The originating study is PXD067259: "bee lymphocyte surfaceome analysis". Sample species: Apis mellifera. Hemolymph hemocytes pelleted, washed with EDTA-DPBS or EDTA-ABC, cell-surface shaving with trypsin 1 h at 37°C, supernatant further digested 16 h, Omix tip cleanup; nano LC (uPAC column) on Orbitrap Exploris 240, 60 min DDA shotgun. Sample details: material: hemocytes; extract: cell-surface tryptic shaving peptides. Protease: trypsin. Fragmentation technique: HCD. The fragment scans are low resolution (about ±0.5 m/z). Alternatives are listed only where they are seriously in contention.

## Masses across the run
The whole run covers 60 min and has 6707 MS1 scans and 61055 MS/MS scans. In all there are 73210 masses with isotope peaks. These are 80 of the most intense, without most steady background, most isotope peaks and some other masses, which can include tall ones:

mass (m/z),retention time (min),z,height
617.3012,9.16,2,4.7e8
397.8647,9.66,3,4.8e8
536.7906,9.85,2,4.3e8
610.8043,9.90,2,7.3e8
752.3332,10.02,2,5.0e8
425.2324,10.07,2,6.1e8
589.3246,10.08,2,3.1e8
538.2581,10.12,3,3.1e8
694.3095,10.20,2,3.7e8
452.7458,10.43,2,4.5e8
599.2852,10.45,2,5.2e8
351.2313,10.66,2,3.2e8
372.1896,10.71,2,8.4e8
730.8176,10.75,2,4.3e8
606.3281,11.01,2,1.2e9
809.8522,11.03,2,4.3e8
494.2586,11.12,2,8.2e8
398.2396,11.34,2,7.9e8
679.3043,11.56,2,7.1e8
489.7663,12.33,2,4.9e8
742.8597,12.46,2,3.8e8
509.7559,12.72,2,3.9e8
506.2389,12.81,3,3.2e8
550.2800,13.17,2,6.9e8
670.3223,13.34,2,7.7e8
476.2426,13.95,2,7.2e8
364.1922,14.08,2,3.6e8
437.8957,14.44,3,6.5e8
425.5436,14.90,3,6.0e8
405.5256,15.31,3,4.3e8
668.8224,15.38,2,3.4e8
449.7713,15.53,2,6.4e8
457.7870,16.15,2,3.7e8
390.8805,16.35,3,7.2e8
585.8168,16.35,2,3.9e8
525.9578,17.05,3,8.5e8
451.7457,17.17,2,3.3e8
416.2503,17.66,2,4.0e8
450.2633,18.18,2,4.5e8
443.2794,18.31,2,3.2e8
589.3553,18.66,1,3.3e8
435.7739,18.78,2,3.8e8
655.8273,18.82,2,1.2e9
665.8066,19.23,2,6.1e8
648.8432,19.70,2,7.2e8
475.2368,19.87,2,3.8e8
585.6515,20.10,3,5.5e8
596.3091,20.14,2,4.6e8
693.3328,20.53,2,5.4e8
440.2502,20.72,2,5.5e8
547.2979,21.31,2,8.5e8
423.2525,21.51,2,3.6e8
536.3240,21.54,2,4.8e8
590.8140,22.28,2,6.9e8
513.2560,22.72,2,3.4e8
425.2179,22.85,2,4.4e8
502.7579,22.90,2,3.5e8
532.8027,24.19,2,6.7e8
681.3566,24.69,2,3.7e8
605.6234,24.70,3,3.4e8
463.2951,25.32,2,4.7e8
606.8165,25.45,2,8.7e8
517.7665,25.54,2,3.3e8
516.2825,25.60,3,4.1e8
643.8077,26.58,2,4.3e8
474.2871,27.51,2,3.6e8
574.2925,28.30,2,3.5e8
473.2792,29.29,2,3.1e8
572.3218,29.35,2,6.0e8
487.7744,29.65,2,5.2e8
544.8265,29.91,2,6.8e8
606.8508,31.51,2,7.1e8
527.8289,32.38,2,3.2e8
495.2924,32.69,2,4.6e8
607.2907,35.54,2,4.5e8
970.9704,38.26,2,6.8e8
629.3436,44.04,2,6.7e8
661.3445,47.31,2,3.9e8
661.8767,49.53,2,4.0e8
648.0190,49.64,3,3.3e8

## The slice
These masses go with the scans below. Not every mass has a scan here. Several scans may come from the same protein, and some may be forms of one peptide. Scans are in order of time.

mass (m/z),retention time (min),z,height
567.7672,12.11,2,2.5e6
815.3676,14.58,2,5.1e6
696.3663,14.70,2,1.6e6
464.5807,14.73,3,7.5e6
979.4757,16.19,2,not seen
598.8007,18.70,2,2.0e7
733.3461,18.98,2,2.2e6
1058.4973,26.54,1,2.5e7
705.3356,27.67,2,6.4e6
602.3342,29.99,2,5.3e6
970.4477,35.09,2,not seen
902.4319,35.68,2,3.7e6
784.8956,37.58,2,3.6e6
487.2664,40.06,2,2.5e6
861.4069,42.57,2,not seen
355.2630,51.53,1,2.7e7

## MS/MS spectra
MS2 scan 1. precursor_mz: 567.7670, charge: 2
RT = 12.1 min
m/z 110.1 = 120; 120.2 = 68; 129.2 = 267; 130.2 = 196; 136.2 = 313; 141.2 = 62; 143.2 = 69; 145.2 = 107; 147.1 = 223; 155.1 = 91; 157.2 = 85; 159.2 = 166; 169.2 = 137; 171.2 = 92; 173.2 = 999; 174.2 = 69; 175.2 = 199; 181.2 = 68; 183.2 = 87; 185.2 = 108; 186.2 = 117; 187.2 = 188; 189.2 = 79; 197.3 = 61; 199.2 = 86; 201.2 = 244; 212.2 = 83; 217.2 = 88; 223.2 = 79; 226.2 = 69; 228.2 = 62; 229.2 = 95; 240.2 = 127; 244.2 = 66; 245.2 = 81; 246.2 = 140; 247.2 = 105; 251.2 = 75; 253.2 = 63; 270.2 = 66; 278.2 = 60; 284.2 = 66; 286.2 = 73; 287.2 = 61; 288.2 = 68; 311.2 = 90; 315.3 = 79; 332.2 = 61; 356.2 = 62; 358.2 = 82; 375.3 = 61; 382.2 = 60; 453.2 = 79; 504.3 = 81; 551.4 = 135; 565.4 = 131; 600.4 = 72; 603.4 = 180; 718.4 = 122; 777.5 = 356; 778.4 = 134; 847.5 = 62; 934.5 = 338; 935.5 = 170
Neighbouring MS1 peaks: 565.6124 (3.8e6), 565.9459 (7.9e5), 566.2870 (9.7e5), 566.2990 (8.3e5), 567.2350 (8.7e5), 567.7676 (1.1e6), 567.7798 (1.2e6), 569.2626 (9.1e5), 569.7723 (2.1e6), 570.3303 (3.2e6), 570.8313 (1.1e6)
Assigned peaks: y1 175.2 | y2 246.2 | y3 375.3 | y4 504.3 | y5 603.4 | y6 718.4 | y7 847.5 | y8 934.5 | b2 201.2 | b3 288.2 | y1-18 157.2 | y2-18 228.2 | y2-17 229.2 | y3-17 358.2 | b2-18 183.2 | b3-18 270.2 | a2 173.2 | y8 13C 935.5
Possible sequences:
  SISEDVEEAR	99%
Protein: dihydropyrimidinase (LOC102654653, A0A7M7GTS1)

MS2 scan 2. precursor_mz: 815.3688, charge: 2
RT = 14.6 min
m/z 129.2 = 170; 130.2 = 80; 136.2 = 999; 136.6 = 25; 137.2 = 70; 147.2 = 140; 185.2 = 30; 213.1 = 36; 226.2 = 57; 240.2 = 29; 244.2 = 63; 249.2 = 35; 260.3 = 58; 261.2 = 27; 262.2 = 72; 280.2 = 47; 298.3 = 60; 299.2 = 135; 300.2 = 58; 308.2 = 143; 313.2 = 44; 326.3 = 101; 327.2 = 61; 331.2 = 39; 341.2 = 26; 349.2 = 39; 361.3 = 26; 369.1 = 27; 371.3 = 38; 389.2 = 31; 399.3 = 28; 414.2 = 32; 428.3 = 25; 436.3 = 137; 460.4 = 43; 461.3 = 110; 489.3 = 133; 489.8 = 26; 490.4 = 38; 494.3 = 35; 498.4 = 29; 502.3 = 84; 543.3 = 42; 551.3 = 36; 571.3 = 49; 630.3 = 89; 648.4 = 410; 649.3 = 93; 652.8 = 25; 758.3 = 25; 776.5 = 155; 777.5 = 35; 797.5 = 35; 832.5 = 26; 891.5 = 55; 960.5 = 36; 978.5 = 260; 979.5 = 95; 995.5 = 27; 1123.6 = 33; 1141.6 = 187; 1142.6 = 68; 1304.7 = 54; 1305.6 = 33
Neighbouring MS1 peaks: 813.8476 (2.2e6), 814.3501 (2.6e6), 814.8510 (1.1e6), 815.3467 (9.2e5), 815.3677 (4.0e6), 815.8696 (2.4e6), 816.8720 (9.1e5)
Assigned peaks: y1 147.2 | y2 262.2 | y3 349.2 | y4 436.3 | y5 551.3 | y6 648.4 | y7 776.5 | y8 891.5 | y9 978.5 | y9^2 489.8 | y10 1141.6 | y10^2 571.3 | y11 1304.7 | b2 213.1 | b3 326.3 | b4 489.3 | y1-18 129.2 | y2-18 244.2 | y3-18 331.2 | y6-18 630.3 | y9-18 960.5 | y10-18 1123.6 | b3-18 308.2 | a2 185.2 | a3 298.3 | a4 461.3 | imm. Y 136.2 | y6 13C 649.3 | y7 13C 777.5 | y9 13C 979.5 | y10 13C 1142.6 | y11 13C 1305.6
Possible sequences:
  (pyro)-QTIYYSDKPDSSDK	99%
Protein: Class E basic helix-loop-helix protein 22 (552277, A0A7M7GXC3)

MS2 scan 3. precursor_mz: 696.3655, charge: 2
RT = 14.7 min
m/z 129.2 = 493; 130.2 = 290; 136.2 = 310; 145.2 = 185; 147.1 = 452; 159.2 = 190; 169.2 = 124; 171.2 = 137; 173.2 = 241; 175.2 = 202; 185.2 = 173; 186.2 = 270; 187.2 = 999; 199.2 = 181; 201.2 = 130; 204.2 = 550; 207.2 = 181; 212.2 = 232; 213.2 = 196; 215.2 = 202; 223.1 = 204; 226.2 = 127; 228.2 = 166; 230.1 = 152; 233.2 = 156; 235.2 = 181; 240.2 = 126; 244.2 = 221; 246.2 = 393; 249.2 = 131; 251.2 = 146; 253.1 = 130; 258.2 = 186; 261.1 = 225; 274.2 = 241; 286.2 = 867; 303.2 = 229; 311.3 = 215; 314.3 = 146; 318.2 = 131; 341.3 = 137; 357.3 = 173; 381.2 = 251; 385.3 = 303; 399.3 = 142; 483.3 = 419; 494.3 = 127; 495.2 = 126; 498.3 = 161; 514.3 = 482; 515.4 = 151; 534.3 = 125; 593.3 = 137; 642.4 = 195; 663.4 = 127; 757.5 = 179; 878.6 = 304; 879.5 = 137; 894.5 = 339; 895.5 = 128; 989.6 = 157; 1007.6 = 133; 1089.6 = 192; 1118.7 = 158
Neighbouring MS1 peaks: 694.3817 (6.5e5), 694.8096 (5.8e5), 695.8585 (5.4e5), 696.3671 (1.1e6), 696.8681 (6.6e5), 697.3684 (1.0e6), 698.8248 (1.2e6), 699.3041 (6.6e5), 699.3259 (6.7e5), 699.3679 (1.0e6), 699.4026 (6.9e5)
Assigned peaks: y1 147.1 | y2 204.2 | y3 303.2 | y5 514.3 | y7 642.4 | y8 757.5 | y9 894.5 | y10 1007.6 | b2 187.2 | b3 286.2 | b4 385.3 | b5 498.3 | b9 878.6 | y1-18 129.2 | y2-18 186.2 | y4-18 399.3 | y10-18 989.6 | a2 159.2 | a3 258.2 | a4 357.3 | b11 or y11-17 1089.6 | y5 13C 515.4 | b9 13C 879.5 | y9 13C 895.5
Possible sequences:
  ADVVLHDGAPNVGK	99%
Protein: Putative rRNA methyltransferase (107963983, A0A7M7II55)

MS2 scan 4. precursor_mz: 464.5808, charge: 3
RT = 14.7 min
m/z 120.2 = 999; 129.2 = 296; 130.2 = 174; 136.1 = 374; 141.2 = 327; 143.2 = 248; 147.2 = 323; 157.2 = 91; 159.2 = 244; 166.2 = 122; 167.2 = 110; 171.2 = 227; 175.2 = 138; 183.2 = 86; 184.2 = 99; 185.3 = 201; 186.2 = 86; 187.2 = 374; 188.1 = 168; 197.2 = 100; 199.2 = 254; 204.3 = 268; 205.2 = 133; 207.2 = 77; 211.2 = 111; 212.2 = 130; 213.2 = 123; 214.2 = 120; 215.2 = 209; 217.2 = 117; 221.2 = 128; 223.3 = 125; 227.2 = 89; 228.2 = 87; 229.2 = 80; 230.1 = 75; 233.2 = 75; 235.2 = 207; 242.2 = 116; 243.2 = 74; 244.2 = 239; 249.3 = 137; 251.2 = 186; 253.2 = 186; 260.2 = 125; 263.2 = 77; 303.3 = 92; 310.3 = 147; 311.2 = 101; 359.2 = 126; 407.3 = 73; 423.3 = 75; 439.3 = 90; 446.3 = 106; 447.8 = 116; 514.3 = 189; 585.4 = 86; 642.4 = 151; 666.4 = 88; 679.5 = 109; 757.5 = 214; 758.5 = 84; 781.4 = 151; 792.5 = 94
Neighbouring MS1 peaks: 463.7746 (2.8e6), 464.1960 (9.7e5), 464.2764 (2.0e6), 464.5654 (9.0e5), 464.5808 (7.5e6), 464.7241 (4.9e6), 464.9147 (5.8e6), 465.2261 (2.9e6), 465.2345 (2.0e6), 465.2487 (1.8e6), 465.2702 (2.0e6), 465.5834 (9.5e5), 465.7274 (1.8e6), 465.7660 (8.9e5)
Same neutral mass as scan 3, in a different charge state and at about the same time. Recurring here: that scan's b2, y1, y2, y3, y5, y7 and y8.
Assigned peaks: y1 147.2 | y2 204.3 | y3 303.3 | y5 514.3 | y6 585.4 | y7 642.4 | y8 757.5 | y9^2 447.8 | b2 187.2 | y1-18 129.2 | a2 159.2 | y8 13C 758.5
Possible sequences:
  ADVVLHDGAPNVGK	99%
Protein: Putative rRNA methyltransferase (107963983, A0A7M7II55)

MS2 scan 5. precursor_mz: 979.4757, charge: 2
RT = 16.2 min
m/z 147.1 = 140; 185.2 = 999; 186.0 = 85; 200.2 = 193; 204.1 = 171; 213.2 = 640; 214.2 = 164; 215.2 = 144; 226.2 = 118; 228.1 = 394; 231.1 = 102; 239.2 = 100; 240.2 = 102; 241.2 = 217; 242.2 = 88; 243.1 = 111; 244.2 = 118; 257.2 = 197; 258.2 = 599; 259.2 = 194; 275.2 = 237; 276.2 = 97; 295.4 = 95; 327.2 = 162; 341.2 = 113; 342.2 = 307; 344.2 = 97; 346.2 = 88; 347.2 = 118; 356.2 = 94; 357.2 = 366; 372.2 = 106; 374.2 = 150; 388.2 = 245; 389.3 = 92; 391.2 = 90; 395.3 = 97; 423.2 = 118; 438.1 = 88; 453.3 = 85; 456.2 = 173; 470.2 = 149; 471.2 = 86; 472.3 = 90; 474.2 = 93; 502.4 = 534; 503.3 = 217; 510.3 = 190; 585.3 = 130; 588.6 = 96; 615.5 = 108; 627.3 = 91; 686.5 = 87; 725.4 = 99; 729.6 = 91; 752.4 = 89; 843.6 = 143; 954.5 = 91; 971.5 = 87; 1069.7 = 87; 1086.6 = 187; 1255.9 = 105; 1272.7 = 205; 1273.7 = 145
Assigned peaks: y1 147.1 | y2 275.2 | y3 388.2 | y4 502.4 | y5 615.5 | y6 729.6 | y7 843.6 | y8 971.5 | y9 1086.6 | y11 1272.7 | b2 213.2 | b3 342.2 | b5 585.3 | b6 686.5 | y2-18 257.2 | y2-17 258.2 | y8-17 954.5 | b4-18 453.3 | b7-18 725.4 | a2 185.2 | y3 13C 389.3 | y4 13C 503.3 | y11 13C 1273.7
Possible sequences:
  VIEENTGEDQNNLNIQK	99%
Protein: Class E basic helix-loop-helix protein 22 (552277, A0A7M7GXC3)

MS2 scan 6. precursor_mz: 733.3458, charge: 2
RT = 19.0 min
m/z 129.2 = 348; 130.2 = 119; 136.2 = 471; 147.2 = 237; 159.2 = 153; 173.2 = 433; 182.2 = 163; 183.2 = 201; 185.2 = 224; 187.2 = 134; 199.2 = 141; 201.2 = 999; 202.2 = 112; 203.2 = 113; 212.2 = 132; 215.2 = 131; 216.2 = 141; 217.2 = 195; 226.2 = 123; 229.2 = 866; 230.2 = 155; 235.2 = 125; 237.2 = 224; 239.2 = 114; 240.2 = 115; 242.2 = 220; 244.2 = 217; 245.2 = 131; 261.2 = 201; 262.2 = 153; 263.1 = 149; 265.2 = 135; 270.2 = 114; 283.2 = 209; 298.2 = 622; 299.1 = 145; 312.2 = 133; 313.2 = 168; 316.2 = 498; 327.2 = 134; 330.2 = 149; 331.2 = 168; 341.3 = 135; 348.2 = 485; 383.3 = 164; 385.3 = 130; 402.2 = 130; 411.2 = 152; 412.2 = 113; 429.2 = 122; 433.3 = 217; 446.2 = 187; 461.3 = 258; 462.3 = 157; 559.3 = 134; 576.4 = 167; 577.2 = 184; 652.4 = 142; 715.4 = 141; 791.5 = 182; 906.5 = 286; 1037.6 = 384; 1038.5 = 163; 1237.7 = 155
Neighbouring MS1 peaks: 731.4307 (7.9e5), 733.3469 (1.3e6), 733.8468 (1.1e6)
Assigned peaks: y1 147.2 | y2 261.2 | y3 348.2 | y4 461.3 | y5 576.4 | y7 791.5 | y8 906.5 | y9 1037.6 | y11 1237.7 | b2 229.2 | b3 316.2 | b4 429.2 | y1-18 129.2 | y2-17 244.2 | y3-17 331.2 | y5-17 559.3 | b3-18 298.2 | b4-18 411.2 | a2 201.2 | y3-18 or y6-18^2 330.2 | y9 13C 1038.5
Possible sequences:
  VESIMDNTDISNK	99%
Protein: Putative rRNA methyltransferase (107963983, A0A7M7II55)

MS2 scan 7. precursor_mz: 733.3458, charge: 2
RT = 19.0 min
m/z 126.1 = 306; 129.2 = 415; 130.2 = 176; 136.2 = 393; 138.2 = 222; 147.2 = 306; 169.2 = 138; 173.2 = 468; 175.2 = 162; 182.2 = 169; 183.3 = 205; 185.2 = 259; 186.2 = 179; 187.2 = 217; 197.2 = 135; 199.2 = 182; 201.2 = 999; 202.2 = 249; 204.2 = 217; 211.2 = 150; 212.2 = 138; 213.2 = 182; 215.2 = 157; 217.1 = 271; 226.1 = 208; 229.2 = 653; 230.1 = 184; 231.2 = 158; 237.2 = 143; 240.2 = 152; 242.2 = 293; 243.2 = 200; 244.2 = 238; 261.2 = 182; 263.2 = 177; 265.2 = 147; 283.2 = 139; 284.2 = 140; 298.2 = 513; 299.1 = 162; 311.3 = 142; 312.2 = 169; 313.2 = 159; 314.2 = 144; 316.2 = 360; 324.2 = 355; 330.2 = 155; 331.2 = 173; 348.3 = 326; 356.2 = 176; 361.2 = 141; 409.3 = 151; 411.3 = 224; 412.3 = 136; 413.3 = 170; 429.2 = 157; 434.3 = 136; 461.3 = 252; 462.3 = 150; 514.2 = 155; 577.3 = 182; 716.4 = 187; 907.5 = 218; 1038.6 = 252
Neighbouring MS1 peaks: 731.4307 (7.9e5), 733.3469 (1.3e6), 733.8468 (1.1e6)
Same precursor as scan 6 and at about the same time. Shared peaks include scan 6's b2, b3, b4, y1, y2, y3 and y4.
Assigned peaks: y1 147.2 | y2 261.2 | y3 348.3 | y4 461.3 | b2 229.2 | b3 316.2 | b4 429.2 | y1-18 129.2 | y2-17 244.2 | y3-17 331.2 | b2-18 211.2 | b3-18 298.2 | b4-18 411.3 | a2 201.2 | y3-18 or y6-18^2 330.2
Possible sequences:
  VESIMDNTDISNK	99%
Protein: Putative rRNA methyltransferase (107963983, A0A7M7II55)

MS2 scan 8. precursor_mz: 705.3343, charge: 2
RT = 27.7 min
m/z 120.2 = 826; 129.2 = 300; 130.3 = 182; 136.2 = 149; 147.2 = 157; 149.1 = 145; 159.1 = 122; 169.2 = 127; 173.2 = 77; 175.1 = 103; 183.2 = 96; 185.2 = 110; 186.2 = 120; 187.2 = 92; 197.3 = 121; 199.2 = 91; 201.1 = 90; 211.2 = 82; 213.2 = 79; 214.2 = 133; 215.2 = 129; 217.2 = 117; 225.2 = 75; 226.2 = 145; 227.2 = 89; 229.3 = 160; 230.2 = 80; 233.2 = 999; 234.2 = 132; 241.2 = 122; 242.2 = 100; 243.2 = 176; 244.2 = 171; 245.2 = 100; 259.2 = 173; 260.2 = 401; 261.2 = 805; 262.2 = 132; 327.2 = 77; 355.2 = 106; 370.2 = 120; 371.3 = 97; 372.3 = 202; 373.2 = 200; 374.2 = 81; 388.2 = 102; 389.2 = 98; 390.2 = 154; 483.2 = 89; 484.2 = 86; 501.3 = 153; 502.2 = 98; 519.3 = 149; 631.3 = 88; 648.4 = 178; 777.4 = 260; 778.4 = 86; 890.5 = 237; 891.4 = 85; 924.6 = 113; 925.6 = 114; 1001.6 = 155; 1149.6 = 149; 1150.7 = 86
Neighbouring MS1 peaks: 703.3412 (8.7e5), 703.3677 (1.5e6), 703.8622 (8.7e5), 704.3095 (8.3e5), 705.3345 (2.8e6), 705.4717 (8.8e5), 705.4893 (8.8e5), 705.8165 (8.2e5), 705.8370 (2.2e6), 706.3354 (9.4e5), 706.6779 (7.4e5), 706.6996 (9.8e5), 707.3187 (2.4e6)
Assigned peaks: y1 147.2 | y3 390.2 | y4 519.3 | y5 648.4 | y6 777.4 | y7 890.5 | y1-18 129.2 | y3-18 372.3 | y5-17 631.3 | a2 233.2 | b2-18 or y2-18 243.2 | y2 or b2 261.2 | y9 or b9 1149.6 | y6 13C 778.4
Possible sequences:
  FLMQIEEEENK	99%
Protein: Mitochondrial import inner membrane translocase subunit TIM50 (408569, A0A7M7R525)

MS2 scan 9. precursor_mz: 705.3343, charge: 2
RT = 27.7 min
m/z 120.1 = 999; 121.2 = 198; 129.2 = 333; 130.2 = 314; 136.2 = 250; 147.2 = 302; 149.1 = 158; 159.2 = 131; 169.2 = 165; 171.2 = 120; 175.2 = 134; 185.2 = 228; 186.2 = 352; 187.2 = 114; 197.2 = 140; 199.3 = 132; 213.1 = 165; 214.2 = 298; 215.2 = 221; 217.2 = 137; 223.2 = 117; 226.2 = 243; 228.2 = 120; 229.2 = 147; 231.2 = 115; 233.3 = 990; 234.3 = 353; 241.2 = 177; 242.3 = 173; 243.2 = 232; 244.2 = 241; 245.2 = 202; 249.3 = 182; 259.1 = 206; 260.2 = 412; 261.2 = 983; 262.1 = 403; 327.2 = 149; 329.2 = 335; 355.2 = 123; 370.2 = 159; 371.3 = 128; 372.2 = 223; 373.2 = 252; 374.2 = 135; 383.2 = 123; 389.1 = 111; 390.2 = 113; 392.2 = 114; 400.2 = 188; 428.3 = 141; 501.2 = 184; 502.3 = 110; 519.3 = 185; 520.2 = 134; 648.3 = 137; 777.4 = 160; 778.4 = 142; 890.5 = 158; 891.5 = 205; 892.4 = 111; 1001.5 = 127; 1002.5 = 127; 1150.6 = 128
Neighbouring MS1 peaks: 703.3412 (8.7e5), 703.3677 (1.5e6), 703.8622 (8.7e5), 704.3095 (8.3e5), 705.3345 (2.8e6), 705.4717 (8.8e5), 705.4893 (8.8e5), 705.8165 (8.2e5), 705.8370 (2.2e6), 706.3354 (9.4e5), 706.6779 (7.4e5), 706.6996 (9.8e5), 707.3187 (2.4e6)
The same precursor as scan 8 and at about the same time. Shared peaks include that scan's y1, y3, y4, y5, y6 and y7.
Assigned peaks: y1 147.2 | y3 390.2 | y4 519.3 | y5 648.3 | y6 777.4 | y7 890.5 | b3 392.2 | b7 891.5 | y1-18 129.2 | y3-18 372.2 | y3-17 373.2 | y8-17 1001.5 | b8-18 1002.5 | a2 233.3 | b2-18 or y2-18 243.2 | y2-17 or b2-17 244.2 | y2 or b2 261.2 | b7 13C 892.4
Possible sequences:
  FLMQIEEEENK	99%
Protein: Mitochondrial import inner membrane translocase subunit TIM50 (408569, A0A7M7R525)

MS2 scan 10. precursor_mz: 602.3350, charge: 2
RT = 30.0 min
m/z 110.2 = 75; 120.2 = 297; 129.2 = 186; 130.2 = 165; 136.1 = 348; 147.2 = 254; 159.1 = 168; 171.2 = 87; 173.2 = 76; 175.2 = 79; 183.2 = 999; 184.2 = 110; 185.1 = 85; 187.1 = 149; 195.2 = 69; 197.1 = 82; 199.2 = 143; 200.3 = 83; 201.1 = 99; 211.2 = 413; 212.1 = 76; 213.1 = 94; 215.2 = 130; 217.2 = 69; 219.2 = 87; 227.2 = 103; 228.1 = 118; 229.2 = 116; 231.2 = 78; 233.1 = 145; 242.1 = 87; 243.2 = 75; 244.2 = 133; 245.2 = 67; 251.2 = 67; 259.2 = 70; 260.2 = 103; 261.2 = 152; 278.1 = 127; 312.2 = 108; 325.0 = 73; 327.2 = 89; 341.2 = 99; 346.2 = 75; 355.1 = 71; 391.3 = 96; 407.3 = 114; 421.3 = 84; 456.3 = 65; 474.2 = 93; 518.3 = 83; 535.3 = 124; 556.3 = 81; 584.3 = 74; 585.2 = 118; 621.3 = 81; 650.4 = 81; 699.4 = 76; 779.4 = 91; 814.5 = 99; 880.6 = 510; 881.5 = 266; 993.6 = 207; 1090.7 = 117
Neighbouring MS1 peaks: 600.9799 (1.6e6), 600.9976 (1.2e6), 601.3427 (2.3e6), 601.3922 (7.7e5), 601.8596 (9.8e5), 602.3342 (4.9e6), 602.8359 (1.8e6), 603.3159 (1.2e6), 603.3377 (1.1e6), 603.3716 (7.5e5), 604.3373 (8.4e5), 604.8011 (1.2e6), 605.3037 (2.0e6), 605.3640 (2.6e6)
Assigned peaks: y1 147.2 | y2 260.2 | y4 535.3 | y5 650.4 | y6 779.4 | y7 880.6 | y8 993.6 | y9 1090.7 | b2 211.2 | y1-18 129.2 | y4-17 518.3 | a2 183.2 | y3 or b4-18 407.3 | imm. F 120.2 | y7 13C 881.5
Possible sequences:
  IPITEDQFIK	99%
Protein: 6-phosphogluconolactonase (551785, A0A7M7TFR9)

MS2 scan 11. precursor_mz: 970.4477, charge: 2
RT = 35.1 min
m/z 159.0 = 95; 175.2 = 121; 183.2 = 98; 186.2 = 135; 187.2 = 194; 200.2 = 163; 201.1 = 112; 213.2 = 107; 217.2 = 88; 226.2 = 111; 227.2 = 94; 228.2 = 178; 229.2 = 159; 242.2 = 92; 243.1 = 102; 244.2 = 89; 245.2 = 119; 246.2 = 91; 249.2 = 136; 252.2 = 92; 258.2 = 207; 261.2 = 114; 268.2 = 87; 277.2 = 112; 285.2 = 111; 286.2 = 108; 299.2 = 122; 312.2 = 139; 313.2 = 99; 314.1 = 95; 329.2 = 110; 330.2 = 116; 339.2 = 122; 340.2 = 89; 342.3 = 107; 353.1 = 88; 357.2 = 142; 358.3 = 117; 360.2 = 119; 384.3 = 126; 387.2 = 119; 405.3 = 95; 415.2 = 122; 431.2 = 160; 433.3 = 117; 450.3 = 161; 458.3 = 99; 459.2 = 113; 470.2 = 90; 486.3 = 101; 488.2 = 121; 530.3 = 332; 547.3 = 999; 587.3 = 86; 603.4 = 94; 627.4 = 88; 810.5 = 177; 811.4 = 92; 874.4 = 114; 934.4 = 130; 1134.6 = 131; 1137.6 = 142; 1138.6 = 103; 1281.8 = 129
Against scan 1, the neutral mass is about 805.36 Da heavier. Shared peaks include scan 1's y1, y2, y5 and y8.
Assigned peaks: y1 175.2 | y2 246.2 | y5 603.4 | y8 934.4 | y10 1134.6 | y11 1281.8 | b2 228.2 | y3-18 357.2 | y4-18 486.3 | b3-17 339.2 | a2 200.2 | a5 530.3
Possible sequences:
  NLQDSTFSISEDVEEAR	90%
Protein: dihydropyrimidinase (LOC102654653, A0A7M7GTS1)

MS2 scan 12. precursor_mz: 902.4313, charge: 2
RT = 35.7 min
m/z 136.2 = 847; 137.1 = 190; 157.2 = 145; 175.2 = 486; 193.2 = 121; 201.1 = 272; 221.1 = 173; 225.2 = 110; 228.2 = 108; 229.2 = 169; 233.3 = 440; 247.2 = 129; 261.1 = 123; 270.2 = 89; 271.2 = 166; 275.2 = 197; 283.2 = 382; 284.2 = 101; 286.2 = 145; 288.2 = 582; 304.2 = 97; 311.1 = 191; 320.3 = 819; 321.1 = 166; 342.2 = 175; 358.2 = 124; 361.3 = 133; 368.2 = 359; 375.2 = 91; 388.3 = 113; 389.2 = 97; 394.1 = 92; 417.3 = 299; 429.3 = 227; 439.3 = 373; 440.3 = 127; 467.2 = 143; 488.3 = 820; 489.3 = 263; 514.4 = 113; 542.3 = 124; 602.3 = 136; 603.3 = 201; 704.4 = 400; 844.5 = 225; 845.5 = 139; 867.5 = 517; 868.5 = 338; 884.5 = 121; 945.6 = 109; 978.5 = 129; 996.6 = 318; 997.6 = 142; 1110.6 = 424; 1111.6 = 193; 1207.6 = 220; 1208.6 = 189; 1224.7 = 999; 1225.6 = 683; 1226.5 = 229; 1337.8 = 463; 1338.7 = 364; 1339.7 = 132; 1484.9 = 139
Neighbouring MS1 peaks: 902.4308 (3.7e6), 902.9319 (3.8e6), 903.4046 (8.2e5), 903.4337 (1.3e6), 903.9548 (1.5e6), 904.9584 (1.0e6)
Assigned peaks: y1 175.2 | y2 288.2 | y3 417.3 | y4 488.3 | y5 603.3 | y6 704.4 | y7 867.5 | y8 996.6 | y9 1110.6 | y10 1224.7 | y11 1337.8 | y12 1484.9 | b2 157.2 | b3 320.3 | b4 467.2 | y2-18 270.2 | y2-17 271.2 | y10-17 1207.6 | imm. Y 136.2 | y4 13C 489.3 | y7 13C 868.5 | y8 13C 997.6 | y9 13C 1111.6 | y10-17 13C 1208.6 | y10 13C 1225.6 | y11 13C 1338.7
Possible sequences:
  VGYFINNEYTDAELR	99%
Protein: Histone chaperone asf1 (552440, A0A7M7R993)

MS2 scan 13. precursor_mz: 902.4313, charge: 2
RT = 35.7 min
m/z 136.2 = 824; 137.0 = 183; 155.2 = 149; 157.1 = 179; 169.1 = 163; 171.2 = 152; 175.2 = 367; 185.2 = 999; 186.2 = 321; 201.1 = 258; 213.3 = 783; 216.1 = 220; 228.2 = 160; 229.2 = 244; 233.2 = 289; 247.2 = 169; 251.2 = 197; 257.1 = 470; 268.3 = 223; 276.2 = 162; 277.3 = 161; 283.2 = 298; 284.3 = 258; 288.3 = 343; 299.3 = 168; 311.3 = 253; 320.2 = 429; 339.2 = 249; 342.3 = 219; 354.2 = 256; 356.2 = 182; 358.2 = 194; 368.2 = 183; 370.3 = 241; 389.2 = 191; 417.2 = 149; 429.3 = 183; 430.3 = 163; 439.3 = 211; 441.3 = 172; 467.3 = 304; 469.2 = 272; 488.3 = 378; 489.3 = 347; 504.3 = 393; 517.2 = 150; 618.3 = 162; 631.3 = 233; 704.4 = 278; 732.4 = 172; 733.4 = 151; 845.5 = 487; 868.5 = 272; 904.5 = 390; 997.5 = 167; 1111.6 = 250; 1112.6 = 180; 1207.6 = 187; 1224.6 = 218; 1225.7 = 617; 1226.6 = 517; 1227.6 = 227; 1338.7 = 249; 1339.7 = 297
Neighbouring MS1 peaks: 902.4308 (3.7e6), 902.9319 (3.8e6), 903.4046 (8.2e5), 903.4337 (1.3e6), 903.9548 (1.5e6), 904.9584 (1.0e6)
The same precursor as scan 12 and at about the same time. Recurring here: that scan's b3, b4, y1, y2, y3, y4, y6 and y10.
Assigned peaks: y1 175.2 | y2 288.3 | y3 417.2 | y4 488.3 | y6 704.4 | y10 1224.6 | b2 157.1 | b3 320.2 | b4 467.3 | y10-17 1207.6 | a4 439.3 | imm. Y 136.2
Possible sequences:
  VGYFINNEYTDAELR	99%
Protein: Histone chaperone asf1 (552440, A0A7M7R993)

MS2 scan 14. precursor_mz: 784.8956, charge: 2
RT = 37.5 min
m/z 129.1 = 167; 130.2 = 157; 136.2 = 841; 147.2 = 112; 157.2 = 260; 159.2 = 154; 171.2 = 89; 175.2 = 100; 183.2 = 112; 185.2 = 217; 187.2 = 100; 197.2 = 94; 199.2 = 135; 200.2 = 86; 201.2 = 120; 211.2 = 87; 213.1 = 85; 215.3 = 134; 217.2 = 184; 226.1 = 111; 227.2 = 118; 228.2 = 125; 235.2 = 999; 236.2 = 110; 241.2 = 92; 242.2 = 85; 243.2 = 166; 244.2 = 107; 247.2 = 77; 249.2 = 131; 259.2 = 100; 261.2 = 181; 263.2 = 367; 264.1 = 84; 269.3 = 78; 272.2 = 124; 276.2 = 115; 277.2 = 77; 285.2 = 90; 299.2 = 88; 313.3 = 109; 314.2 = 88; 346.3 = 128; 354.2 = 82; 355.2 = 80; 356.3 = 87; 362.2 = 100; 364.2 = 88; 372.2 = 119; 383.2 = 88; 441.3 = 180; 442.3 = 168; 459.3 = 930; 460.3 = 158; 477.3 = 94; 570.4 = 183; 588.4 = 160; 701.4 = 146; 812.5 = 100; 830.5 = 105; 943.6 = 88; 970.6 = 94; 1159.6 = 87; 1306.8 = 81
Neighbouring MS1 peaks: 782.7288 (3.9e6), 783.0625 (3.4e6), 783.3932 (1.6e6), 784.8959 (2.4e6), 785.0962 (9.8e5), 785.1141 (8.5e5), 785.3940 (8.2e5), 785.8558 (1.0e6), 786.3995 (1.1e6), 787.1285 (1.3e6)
Assigned peaks: y1 147.2 | y2 261.2 | y3 362.2 | y4 459.3 | y5 588.4 | y6 701.4 | y7 830.5 | y8 943.6 | y10 1159.6 | y11 1306.8 | b2 263.2 | y1-18 129.1 | y2-18 243.2 | y4-18 441.3 | y5-18 570.4 | y7-18 812.5 | a2 235.2 | y4 13C 460.3
Possible sequences:
  YVFSELEIEPTNK	99%
Protein: Putative rRNA methyltransferase (107963983, A0A7M7II55)

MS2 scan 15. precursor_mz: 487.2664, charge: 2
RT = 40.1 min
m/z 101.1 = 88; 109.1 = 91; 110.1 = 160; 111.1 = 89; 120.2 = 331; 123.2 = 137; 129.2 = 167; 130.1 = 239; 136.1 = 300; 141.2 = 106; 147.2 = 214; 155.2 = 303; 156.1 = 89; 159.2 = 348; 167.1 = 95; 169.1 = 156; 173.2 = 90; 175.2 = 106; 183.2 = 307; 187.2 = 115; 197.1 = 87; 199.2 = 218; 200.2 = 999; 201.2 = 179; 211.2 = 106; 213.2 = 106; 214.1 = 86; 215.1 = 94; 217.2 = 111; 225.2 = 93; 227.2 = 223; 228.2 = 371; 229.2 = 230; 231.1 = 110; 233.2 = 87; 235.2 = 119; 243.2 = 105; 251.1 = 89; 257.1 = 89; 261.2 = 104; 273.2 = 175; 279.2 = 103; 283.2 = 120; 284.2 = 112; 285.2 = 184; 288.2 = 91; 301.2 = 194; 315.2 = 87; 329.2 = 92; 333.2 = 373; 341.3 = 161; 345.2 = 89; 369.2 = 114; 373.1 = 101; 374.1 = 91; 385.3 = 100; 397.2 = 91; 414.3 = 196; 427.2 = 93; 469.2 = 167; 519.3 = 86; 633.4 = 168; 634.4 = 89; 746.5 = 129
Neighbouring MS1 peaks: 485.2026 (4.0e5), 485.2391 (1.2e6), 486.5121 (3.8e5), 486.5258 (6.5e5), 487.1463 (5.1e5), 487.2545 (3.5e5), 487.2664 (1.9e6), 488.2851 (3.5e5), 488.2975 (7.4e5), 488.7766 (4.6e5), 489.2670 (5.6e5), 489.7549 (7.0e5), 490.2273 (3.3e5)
Assigned peaks: y1 147.2 | y2 333.2 | y3 519.3 | y4 633.4 | y5 746.5 | b2 228.2 | b3 341.3 | y1-17 130.1 | y2-18 315.2 | b2-17 211.2 | a2 200.2 | imm. W 159.2 | y4 13C 634.4
Possible sequences:
  NLINWWK	85%
  something unlisted	15%
Protein: Putative rRNA methyltransferase (107963983, A0A7M7II55)

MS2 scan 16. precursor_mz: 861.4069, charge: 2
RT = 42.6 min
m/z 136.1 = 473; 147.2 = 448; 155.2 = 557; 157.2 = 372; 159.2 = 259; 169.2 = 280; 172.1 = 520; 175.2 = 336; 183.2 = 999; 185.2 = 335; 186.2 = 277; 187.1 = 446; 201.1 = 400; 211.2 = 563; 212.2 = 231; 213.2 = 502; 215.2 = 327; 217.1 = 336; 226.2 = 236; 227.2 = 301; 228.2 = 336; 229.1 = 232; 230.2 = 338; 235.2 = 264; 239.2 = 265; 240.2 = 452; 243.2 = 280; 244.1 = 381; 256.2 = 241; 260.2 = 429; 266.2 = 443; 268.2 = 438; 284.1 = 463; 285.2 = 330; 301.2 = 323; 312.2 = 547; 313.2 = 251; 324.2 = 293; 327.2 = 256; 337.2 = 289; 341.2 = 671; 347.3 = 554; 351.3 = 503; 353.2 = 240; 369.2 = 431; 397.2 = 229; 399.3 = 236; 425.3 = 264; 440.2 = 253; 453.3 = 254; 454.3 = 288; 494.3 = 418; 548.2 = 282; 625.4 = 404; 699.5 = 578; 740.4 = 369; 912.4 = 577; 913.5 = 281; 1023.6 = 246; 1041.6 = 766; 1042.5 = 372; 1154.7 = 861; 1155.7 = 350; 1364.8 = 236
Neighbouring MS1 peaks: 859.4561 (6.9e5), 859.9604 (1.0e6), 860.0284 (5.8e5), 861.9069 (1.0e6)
Assigned peaks: y1 147.2 | y2 260.2 | y3 347.3 | y4 494.3 | y5 625.4 | y6 740.4 | y8 912.4 | y9 1041.6 | y10 1154.7 | y12 1364.8 | b2 172.1 | b3 301.2 | y2-17 243.2 | y9-18 1023.6 | b3-17 284.1 | b4-17 341.2 | y8 13C 913.5 | y9 13C 1042.5 | y10 13C 1155.7
Possible sequences:
  GNEGPILEGDDMFSLK	99%
Protein: Putative rRNA methyltransferase (107963983, A0A7M7II55)

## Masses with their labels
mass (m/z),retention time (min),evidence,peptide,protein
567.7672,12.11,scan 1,SISEDVEEAR,dihydropyrimidinase (A0A7M7GTS1)
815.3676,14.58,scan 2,(pyro)-QTIYYSDKPDSSDK,Class E basic helix-loop-helix protein 22 (A0A7M7GXC3)
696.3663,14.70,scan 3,ADVVLHDGAPNVGK,Putative rRNA methyltransferase (A0A7M7II55)
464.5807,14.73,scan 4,ADVVLHDGAPNVGK,Putative rRNA methyltransferase (A0A7M7II55)
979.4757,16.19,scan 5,VIEENTGEDQNNLNIQK,Class E basic helix-loop-helix protein 22 (A0A7M7GXC3)
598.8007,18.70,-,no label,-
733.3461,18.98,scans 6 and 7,VESIMDNTDISNK,Putative rRNA methyltransferase (A0A7M7II55)
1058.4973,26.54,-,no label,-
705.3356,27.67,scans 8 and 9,FLMQIEEEENK,Mitochondrial import inner membrane translocase subunit TIM50 (A0A7M7R525)
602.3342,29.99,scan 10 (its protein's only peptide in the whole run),IPITEDQFIK,6-phosphogluconolactonase (A0A7M7TFR9) (rests on one peptide)
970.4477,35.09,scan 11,NLQDSTFSISEDVEEAR,dihydropyrimidinase (A0A7M7GTS1)
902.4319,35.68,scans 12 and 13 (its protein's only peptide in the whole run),VGYFINNEYTDAELR,Histone chaperone asf1 (A0A7M7R993) (rests on one peptide)
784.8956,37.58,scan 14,YVFSELEIEPTNK,Putative rRNA methyltransferase (A0A7M7II55)
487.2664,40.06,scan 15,NLINWWK,Putative rRNA methyltransferase (A0A7M7II55)
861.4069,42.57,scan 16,GNEGPILEGDDMFSLK,Putative rRNA methyltransferase (A0A7M7II55)
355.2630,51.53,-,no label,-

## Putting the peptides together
- Scans 1 and 11: 2 peptides of dihydropyrimidinase (LOC102654653, A0A7M7GTS1). These scans cover residues 571-587 of its 619 residues.
- Scans 2 and 5: 2 peptides of Class E basic helix-loop-helix protein 22 (552277, A0A7M7GXC3). These scans cover residues 289-305 and 307-320 of its 357 residues.
- Scans 3, 4, 6, 7, 14, 15 and 16: 5 peptides of Putative rRNA methyltransferase (107963983, A0A7M7II55). These scans cover residues 111-124, 215-227, 309-315, 398-413 and 742-754 of its 844 residues.